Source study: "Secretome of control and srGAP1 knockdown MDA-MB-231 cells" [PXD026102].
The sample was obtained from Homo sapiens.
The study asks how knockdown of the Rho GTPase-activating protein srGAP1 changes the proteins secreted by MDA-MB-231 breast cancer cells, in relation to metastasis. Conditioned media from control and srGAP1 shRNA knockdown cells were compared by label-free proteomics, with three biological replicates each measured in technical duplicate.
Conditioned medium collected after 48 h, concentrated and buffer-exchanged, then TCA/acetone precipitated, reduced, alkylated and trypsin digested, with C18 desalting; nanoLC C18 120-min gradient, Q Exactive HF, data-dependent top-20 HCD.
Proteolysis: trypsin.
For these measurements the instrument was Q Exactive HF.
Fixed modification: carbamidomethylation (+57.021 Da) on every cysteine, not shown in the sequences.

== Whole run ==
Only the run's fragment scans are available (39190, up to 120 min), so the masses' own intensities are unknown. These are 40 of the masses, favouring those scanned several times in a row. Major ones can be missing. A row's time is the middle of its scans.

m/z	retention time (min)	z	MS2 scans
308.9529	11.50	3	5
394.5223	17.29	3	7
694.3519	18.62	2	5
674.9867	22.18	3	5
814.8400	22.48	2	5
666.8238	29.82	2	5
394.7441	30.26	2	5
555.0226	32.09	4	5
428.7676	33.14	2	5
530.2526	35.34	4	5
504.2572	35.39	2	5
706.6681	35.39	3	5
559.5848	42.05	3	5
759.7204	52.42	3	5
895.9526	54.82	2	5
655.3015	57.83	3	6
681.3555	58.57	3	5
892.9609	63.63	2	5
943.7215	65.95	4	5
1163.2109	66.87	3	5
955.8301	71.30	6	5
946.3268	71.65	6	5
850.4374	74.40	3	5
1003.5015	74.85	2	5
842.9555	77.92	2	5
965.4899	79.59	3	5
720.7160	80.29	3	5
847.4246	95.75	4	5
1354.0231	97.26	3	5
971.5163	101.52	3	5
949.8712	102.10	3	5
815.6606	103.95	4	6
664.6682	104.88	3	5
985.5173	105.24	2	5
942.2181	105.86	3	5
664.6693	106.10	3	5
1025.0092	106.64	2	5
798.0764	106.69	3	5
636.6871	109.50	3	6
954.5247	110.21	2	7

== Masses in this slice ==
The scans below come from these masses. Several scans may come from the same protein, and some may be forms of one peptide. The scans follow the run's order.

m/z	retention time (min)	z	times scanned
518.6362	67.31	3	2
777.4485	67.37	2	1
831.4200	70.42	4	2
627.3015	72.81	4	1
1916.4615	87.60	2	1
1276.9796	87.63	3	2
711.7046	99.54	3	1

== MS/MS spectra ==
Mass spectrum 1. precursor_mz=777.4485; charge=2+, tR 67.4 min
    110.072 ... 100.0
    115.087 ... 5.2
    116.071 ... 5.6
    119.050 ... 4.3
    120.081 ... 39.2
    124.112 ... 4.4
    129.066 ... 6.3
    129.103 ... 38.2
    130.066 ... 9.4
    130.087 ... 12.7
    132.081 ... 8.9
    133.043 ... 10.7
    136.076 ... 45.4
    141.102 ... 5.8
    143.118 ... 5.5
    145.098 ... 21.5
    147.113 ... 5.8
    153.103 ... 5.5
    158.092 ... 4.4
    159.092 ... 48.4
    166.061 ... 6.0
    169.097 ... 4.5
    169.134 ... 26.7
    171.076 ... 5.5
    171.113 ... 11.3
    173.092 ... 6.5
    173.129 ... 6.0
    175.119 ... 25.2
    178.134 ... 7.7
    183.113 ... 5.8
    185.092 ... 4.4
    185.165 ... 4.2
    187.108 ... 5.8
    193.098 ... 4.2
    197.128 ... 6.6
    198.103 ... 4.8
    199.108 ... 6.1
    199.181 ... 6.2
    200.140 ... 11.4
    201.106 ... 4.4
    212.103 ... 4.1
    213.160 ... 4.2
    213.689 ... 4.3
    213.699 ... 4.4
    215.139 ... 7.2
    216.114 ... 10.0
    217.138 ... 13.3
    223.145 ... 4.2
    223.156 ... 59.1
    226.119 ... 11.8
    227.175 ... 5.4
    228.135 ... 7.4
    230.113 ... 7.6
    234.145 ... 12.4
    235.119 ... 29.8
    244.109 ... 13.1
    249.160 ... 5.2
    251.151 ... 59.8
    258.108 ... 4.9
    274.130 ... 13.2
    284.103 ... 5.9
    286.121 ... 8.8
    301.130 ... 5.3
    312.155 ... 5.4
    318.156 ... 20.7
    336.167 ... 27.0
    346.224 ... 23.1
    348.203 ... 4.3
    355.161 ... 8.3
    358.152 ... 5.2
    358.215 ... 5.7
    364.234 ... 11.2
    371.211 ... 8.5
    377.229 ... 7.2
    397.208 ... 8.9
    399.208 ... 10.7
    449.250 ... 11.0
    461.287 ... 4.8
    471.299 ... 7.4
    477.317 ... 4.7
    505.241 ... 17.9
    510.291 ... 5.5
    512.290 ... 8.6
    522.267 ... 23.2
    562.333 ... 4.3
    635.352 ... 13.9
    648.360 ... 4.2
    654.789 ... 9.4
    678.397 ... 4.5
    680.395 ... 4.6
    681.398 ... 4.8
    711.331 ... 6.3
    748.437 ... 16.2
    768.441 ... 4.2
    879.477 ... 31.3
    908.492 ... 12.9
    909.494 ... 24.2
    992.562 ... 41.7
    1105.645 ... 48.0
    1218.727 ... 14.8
Fragment ions:
mz,ion
175.119,y(1) +R
522.267,y(4) +PSY
635.352,y(5) +L
748.437,y(6) +L
879.477,y(7) +M
992.562,y(8) +L
1105.645,y(9) +L
1218.727,y(10) +L
678.397,y(11)^2 +H
199.108,b(2) +TP
336.167,b(3) +H
449.250,b(4) +L
562.333,b(5) +L
158.092,y(1)-NH3
505.241,y(4)-NH3
318.156,b(3)-H2O
171.113,a(2)
768.441,prec-H2O^2
348.203,internal-PHL
358.215,internal-LLM
364.234,internal-HLL
461.287,internal-PHLL
471.299,internal-LLLM
477.317,internal-HLLL
110.072,Imm-H
136.076,Imm-Y
Best candidate: TPHLLLMLLPSYR (confident, 99%)
Protein: Transforming growth factor beta-2 proprotein (TGFB2, P61812)

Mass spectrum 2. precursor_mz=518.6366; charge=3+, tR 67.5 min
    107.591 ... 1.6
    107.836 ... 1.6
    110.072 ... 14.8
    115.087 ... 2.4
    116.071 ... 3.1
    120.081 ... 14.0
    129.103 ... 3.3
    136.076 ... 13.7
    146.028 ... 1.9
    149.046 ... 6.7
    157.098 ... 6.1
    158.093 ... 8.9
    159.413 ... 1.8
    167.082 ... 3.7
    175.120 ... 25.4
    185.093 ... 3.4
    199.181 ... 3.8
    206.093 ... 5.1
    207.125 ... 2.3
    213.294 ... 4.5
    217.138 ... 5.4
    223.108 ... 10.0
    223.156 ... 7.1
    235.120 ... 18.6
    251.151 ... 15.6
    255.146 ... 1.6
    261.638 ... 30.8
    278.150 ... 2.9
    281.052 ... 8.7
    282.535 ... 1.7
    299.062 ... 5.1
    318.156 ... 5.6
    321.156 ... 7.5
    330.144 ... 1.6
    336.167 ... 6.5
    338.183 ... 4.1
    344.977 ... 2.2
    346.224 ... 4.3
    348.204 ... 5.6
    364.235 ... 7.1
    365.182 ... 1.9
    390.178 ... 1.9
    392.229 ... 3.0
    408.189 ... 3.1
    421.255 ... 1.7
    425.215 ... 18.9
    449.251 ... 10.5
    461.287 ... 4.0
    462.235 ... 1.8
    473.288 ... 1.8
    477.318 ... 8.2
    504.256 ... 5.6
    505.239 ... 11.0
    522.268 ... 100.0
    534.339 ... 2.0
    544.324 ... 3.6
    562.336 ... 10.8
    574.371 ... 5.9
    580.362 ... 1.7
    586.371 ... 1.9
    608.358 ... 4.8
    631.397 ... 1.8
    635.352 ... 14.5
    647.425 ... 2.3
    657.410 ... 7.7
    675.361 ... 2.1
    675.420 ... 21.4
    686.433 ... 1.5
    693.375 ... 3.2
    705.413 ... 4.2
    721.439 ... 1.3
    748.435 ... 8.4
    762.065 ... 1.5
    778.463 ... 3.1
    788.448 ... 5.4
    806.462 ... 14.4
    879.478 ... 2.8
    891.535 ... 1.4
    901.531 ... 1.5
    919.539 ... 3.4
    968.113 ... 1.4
The same neutral mass as scan 1, in a different charge state and at about the same time. Shared peaks include scan 1's b(3), b(4), b(5), y(1), y(4), y(5), y(6) and y(7).
Fragment ions:
mz,ion
175.120,y(1) +R
338.183,y(2) +Y
425.215,y(3) +S
522.268,y(4) +P
261.638,y(4)^2
635.352,y(5) +L
748.435,y(6) +L
879.478,y(7) +M
336.167,b(3) +TPH
449.251,b(4) +L
562.336,b(5) +L
675.420,b(6) +L
806.462,b(7) +M
919.539,b(8) +L
158.093,y(1)-NH3
321.156,y(2)-NH3
408.189,y(3)-NH3
504.256,y(4)-H2O
505.239,y(4)-NH3
318.156,b(3)-H2O
544.324,b(5)-H2O
657.410,b(6)-H2O
788.448,b(7)-H2O
901.531,b(8)-H2O
421.255,a(4)
534.339,a(5)
647.425,a(6)
778.463,a(7)
157.098,internal-PS-CO
167.082,internal-PS-H2O
185.093,internal-PS
207.125,internal-PH-CO
223.156,internal-HL-CO
235.120,internal-PH
251.151,internal-HL
348.204,internal-PHL
364.235,internal-HLL
461.287,internal-PHLL
477.318,internal-HLLL
574.371,internal-PHLLL
705.413,internal-PHLLLM
110.072,Imm-H
136.076,Imm-Y
Best candidate: TPHLLLMLLPSYR (confident, 99%)
Protein: Transforming growth factor beta-2 proprotein (TGFB2, P61812)

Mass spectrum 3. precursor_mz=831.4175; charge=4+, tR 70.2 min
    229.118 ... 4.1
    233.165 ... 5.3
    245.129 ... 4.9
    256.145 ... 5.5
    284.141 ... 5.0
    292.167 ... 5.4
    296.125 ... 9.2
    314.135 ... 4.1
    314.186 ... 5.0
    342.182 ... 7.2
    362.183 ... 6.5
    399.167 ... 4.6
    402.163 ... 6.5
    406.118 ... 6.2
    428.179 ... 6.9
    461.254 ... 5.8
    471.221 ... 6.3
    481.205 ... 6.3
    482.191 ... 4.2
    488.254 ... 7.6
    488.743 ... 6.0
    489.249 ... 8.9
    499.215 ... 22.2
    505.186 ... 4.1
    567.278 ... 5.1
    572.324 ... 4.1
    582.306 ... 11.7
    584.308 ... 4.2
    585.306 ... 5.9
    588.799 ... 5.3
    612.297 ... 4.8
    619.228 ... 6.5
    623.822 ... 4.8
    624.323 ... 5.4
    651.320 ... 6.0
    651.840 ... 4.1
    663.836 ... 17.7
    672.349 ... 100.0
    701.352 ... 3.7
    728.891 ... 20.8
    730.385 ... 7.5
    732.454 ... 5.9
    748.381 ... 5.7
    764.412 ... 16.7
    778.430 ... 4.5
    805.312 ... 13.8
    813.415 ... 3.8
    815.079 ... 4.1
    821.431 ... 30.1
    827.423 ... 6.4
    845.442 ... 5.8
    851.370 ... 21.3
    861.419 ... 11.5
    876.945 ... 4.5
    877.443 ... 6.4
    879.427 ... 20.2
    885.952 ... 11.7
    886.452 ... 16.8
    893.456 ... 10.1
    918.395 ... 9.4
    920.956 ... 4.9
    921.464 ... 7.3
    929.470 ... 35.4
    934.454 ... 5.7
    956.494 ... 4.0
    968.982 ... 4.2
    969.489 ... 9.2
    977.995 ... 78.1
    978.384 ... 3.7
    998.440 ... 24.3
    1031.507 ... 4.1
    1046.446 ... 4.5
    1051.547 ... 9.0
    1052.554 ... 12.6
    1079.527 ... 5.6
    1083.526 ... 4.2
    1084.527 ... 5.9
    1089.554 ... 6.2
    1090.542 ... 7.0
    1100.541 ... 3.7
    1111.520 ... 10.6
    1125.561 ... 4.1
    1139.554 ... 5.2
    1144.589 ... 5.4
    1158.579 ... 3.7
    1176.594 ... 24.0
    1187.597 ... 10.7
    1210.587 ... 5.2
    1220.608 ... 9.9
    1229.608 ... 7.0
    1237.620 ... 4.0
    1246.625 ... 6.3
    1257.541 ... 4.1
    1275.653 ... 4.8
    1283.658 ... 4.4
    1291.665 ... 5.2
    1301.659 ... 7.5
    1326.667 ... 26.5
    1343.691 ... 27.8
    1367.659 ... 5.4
Fragment ions:
mz,ion
582.306,y(4)
1246.625,y(9)
623.822,y(9)^2
1343.691,y(10) +P
672.349,y(10)^2
728.891,y(11)^2 +I
764.412,y(12)^2 +A
821.431,y(13)^2 +N
885.952,y(14)^2 +E
929.470,y(15)^2 +S
977.995,y(16)^2 +P
701.352,y(17)^3 +F
815.079,y(20)^3 +PPF
229.118,b(2) +EV
748.381,b(6)
879.427,b(7) +M
488.743,b(8)^2 +P
1220.608,b(10) +PF
1367.659,b(11) +F
1031.507,y(7)-NH3
1229.608,y(9)-NH3
1326.667,y(10)-NH3
663.836,y(10)-NH3^2
876.945,y(14)-H2O^2
877.443,y(14)-NH3^2
920.956,y(15)-NH3^2
968.982,y(16)-H2O^2
969.489,y(16)-NH3^2
730.385,b(6)-H2O
861.419,b(7)-H2O
245.129,internal-PF
292.167,internal-YK
296.125,internal-PSE-H2O
314.135,internal-PSE
342.182,internal-PPF
402.163,internal-SENA
428.179,internal-PSEN
488.254,internal-KIDM
489.249,internal-PPFF
499.215,internal-PSENA
612.297,internal-PSENAI
624.323,y(9)^2+i
886.452,y(14)^2+i
921.464,y(15)-NH3^2+i
Best candidate: EVYKIDMPPFFPSENAIPPTFYRPYFR isolated at M+1 (confident, 99%)
Protein: Transforming growth factor beta-2 proprotein (TGFB2, P61812)

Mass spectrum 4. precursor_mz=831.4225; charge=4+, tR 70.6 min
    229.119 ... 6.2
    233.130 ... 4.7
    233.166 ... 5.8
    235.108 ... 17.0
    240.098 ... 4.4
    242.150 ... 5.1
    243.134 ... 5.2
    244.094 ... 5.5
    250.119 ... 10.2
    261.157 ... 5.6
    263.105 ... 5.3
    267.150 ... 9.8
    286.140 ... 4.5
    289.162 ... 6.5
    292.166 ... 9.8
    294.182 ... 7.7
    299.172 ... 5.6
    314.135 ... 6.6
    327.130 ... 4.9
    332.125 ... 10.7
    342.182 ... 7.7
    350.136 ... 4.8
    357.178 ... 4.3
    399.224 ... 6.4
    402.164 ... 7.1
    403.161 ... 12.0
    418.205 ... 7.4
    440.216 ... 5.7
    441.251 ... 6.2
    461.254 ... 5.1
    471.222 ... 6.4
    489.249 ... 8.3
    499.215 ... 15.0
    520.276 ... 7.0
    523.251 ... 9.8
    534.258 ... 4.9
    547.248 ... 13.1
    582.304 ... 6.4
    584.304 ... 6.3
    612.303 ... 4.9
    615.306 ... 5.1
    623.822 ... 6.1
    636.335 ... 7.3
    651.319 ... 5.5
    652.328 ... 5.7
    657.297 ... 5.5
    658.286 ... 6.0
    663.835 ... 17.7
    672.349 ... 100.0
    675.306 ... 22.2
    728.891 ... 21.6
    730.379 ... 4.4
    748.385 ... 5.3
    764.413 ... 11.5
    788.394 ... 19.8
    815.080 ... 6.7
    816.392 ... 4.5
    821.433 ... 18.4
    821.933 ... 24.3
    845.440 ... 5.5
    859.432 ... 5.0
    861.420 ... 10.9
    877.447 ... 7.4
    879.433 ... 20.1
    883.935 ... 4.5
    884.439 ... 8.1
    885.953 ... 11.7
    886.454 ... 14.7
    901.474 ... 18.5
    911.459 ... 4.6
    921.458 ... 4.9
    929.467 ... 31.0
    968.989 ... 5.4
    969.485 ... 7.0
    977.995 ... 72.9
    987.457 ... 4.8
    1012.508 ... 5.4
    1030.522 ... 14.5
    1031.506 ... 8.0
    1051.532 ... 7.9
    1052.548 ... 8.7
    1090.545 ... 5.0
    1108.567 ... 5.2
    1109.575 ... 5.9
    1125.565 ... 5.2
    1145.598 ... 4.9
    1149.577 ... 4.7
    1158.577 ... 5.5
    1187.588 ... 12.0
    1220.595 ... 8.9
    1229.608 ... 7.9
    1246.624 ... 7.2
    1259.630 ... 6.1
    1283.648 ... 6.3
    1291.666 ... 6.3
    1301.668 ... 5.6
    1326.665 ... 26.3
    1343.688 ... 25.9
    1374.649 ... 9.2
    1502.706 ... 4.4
Fragment ions:
mz,ion
582.304,y(4)
901.474,y(6) +YR
1149.577,y(8) +TF
1246.624,y(9) +P
623.822,y(9)^2
1343.688,y(10) +P
672.349,y(10)^2
728.891,y(11)^2 +I
764.413,y(12)^2 +A
821.433,y(13)^2 +N
885.953,y(14)^2 +E
929.467,y(15)^2 +S
977.995,y(16)^2 +P
652.328,y(16)^3
1051.532,y(17)^2 +F
815.080,y(20)^3 +PPF
229.119,b(2) +EV
520.276,b(4) +YK
748.385,b(6) +ID
879.433,b(7) +M
440.216,b(7)^2
1220.595,b(10) +PPF
884.439,y(6)-NH3
1031.506,y(7)-NH3
1229.608,y(9)-NH3
615.306,y(9)-NH3^2
1326.665,y(10)-NH3
663.835,y(10)-NH3^2
877.447,y(14)-NH3^2
968.989,y(16)-H2O^2
969.485,y(16)-NH3^2
730.379,b(6)-H2O
861.420,b(7)-H2O
244.094,internal-EN
292.166,internal-YK
299.172,internal-NAI
314.135,internal-PSE
342.182,internal-PPF
402.164,internal-SENA
489.249,internal-PPFF
499.215,internal-PSENA
612.303,internal-PSENAI
821.933,y(13)^2+i
886.454,y(14)^2+i
Best candidate: EVYKIDMPPFFPSENAIPPTFYRPYFR isolated at M+1 (confident, 99%)
Protein: Transforming growth factor beta-2 proprotein (TGFB2, P61812)

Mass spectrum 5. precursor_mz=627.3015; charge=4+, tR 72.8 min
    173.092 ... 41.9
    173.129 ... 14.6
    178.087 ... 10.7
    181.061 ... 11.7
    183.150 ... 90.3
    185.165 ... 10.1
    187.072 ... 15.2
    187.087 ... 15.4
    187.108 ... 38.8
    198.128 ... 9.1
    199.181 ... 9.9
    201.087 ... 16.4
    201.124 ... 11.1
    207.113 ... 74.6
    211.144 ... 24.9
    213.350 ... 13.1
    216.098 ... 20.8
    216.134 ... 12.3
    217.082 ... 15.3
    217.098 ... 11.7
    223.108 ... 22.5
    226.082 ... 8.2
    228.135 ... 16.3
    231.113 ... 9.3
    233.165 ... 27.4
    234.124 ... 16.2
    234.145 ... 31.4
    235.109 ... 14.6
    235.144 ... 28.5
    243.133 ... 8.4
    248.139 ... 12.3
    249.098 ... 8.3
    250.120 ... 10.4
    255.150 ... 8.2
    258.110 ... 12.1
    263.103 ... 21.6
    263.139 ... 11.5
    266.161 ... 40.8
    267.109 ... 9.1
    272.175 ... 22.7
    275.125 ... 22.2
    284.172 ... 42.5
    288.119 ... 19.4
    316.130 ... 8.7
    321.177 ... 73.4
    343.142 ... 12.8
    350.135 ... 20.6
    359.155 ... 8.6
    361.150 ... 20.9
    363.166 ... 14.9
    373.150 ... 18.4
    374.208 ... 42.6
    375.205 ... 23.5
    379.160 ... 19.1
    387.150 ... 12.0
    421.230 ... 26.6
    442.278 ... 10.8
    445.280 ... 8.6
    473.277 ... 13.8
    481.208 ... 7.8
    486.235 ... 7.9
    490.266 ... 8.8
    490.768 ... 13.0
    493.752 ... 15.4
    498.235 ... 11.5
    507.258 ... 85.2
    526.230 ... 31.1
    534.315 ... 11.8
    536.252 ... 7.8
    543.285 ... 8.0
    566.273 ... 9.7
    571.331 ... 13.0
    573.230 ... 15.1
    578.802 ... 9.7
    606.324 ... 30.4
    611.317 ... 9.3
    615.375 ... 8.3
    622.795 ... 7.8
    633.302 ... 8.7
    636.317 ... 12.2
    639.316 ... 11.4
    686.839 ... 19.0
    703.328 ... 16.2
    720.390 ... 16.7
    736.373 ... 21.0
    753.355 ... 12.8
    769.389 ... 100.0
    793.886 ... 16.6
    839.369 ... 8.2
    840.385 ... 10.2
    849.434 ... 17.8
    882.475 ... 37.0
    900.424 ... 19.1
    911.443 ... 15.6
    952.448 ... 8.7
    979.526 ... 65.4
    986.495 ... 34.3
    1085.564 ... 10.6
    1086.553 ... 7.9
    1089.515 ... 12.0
Fragment ions:
mz,ion
284.172,y(2) +HK
421.230,y(3) +H
534.315,y(4) +L
720.390,y(5) +W
849.434,y(6) +E
986.495,y(7) +H
493.752,y(7)^2
1085.564,y(8) +V
543.285,y(8)^2
578.802,y(9)^2 +A
636.317,y(10)^2 +D
686.839,y(11)^2 +T
736.373,y(12)^2 +V
793.886,y(13)^2 +D
201.087,b(2) +AE
258.110,b(3) +G
387.150,b(4) +E
573.230,b(5) +W
266.161,y(2)-H2O
173.092,a(2)
359.155,a(4)
622.795,prec-H2O^4
Best candidate: AEGEWLSFDVTDAVHEWLHHK (confident, 99%)
Protein: Transforming growth factor beta-2 proprotein (TGFB2, P61812)
Looks chimeric with: YSQFINFPIYVWSSK/3 at m/z 626.99, with y(2) 234.145, y(3) 321.177, b(3) 379.160, y(4) 507.258, b(4) 526.230, y(5) 606.324, b(5) 639.316, b(6) 753.355, y(6) 769.389, y(7) 882.475, b(7) 900.424, y(8) 979.526

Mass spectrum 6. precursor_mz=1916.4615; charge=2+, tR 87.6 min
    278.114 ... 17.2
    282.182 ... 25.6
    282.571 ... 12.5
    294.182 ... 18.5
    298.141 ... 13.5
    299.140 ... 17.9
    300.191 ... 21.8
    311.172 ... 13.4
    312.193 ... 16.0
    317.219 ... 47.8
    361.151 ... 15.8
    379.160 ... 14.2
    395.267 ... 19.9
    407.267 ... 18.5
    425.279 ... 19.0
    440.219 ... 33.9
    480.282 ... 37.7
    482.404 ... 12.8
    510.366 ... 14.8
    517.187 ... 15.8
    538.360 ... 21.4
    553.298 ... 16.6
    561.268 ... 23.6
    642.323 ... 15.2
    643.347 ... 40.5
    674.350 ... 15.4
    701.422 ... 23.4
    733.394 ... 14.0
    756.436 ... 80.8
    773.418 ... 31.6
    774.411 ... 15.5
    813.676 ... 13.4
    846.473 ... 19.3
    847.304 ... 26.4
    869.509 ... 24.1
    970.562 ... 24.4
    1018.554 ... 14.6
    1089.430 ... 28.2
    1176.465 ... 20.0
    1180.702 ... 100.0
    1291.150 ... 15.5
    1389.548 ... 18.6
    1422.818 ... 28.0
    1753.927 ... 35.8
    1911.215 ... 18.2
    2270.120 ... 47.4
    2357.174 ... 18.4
Fragment ions:
mz,ion
317.219,y(3) +IGK
480.282,y(4) +Y
643.347,y(5) +Y
756.436,y(6) +L
869.509,y(7) +I
970.562,y(8) +T
1180.702,y(10) +PL
1422.818,y(12) +LE
1753.927,y(15) +SQ(+0.98)D
2270.120,y(19)
2357.174,y(20) +S
300.191,b(3) +VLS
1018.554,b(9)
282.182,b(3)-H2O
395.267,b(4)-H2O
773.418,b(7)-H2O
774.411,b(7)-NH3
278.114,internal-YN
294.182,internal-PLT-H2O
298.141,internal-PEA
312.193,internal-PLT
361.151,internal-YNT-H2O
379.160,internal-YNT
425.279,internal-PLTI
440.219,internal-LYY
517.187,internal-PCCV
538.360,internal-PLTIL
701.422,internal-PLTILY
Best candidate: VLSLYNTINPEASASPCCVSQ(+0.98)DLEPLTILYYIGK isolated at M+2 (fairly confident, 90%)
Protein: Transforming growth factor beta-2 proprotein (TGFB2, P61812)

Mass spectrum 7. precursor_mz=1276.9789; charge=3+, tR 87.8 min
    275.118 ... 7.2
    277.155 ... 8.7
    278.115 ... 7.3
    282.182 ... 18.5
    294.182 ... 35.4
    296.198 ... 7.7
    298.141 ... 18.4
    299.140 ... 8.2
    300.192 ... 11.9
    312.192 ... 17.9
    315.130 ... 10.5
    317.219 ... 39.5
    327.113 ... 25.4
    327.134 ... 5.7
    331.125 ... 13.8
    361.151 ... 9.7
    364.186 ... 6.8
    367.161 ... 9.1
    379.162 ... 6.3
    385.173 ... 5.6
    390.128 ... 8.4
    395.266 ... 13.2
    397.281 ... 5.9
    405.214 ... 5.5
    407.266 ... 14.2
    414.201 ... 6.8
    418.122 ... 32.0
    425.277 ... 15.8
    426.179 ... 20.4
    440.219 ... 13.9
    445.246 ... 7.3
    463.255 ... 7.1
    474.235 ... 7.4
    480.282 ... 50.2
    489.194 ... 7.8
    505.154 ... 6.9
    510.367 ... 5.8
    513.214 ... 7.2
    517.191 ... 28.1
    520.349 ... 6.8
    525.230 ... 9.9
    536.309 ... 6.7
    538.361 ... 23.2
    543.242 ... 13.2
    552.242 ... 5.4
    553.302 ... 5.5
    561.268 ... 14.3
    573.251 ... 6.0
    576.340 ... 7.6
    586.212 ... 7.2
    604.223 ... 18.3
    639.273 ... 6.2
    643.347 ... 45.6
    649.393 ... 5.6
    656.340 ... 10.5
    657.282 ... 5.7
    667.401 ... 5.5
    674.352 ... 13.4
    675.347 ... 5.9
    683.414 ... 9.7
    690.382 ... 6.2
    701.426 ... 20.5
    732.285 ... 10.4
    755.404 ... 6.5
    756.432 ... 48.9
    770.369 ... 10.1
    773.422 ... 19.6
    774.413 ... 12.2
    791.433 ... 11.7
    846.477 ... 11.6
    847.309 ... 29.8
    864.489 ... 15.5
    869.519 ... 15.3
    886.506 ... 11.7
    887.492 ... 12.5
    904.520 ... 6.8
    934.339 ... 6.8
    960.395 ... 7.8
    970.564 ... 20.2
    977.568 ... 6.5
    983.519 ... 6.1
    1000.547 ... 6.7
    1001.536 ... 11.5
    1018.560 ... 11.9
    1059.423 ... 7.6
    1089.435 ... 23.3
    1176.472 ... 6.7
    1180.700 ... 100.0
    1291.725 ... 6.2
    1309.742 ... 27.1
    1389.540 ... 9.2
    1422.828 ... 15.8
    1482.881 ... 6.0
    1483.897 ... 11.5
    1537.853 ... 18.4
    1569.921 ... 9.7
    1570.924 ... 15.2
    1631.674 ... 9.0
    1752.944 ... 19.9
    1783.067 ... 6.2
Fragment ions:
mz,ion
317.219,y(3) +IGK
480.282,y(4) +Y
643.347,y(5) +Y
756.432,y(6) +L
869.519,y(7) +I
970.564,y(8) +T
1180.700,y(10) +PL
1309.742,y(11) +E
1422.828,y(12) +L
1537.853,y(13) +D
1752.944,y(15) +SQ
300.192,b(3) +VLS
576.340,b(5) +LY
690.382,b(6) +N
791.433,b(7) +T
904.520,b(8) +I
1018.560,b(9) +N
463.255,y(4)-NH3
1291.725,y(11)-H2O
282.182,b(3)-H2O
395.266,b(4)-H2O
773.422,b(7)-H2O
774.413,b(7)-NH3
886.506,b(8)-H2O
887.492,b(8)-NH3
1000.547,b(9)-H2O
1001.536,b(9)-NH3
277.155,internal-LY
278.115,internal-YN
294.182,internal-PLT-H2O
298.141,internal-PEA
299.140,internal-YY-CO
312.192,internal-PLT
327.134,internal-YY
331.125,internal-SQD
361.151,internal-YNT-H2O
364.186,internal-SLY
379.162,internal-YNT
385.173,internal-PEAS
418.122,internal-PCC
425.277,internal-PLTI
440.219,internal-LYY
505.154,internal-SPCC
517.191,internal-PCCV
538.361,internal-PLTIL
543.242,internal-PEASAS
553.302,internal-ILYY
604.223,internal-PCCVS
701.426,internal-PLTILY
732.285,internal-PCCVSQ
Best candidate: VLSLYNTINPEASASPCCVSQDLEPLTILYYIGK (confident, 99%)
Protein: Transforming growth factor beta-2 proprotein (TGFB2, P61812)

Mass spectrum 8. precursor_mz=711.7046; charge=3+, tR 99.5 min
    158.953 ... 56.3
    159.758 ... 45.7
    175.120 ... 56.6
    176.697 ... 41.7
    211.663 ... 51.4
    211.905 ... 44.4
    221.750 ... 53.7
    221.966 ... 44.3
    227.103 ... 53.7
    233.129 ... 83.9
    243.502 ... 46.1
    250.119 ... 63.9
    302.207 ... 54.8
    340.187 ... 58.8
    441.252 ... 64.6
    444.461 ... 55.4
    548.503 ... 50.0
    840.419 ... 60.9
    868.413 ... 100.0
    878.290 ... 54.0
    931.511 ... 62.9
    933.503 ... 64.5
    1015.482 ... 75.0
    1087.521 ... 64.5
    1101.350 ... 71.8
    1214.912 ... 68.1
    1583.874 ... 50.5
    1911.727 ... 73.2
Fragment ions: none made
Best candidate: not identified

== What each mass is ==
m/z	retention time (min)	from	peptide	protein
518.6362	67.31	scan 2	TPHLLLMLLPSYR	TGFB2
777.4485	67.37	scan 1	TPHLLLMLLPSYR	TGFB2
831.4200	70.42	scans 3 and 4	EVYKIDMPPFFPSENAIPPTFYRPYFR isolated at M+1	TGFB2
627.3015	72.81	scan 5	AEGEWLSFDVTDAVHEWLHHK	TGFB2
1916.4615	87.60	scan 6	VLSLYNTINPEASASPCCVSQ(+0.98)DLEPLTILYYIGK isolated at M+2	TGFB2
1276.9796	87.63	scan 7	VLSLYNTINPEASASPCCVSQDLEPLTILYYIGK	TGFB2
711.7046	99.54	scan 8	unknown	-

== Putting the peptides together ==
- Scans 1, 2, 3, 4, 5, 6 and 7: 4 peptides of Transforming growth factor beta-2 proprotein (TGFB2, P61812). These scans cover residues 102-128, 194-214, 278-290 and 363-396 of its 414 residues.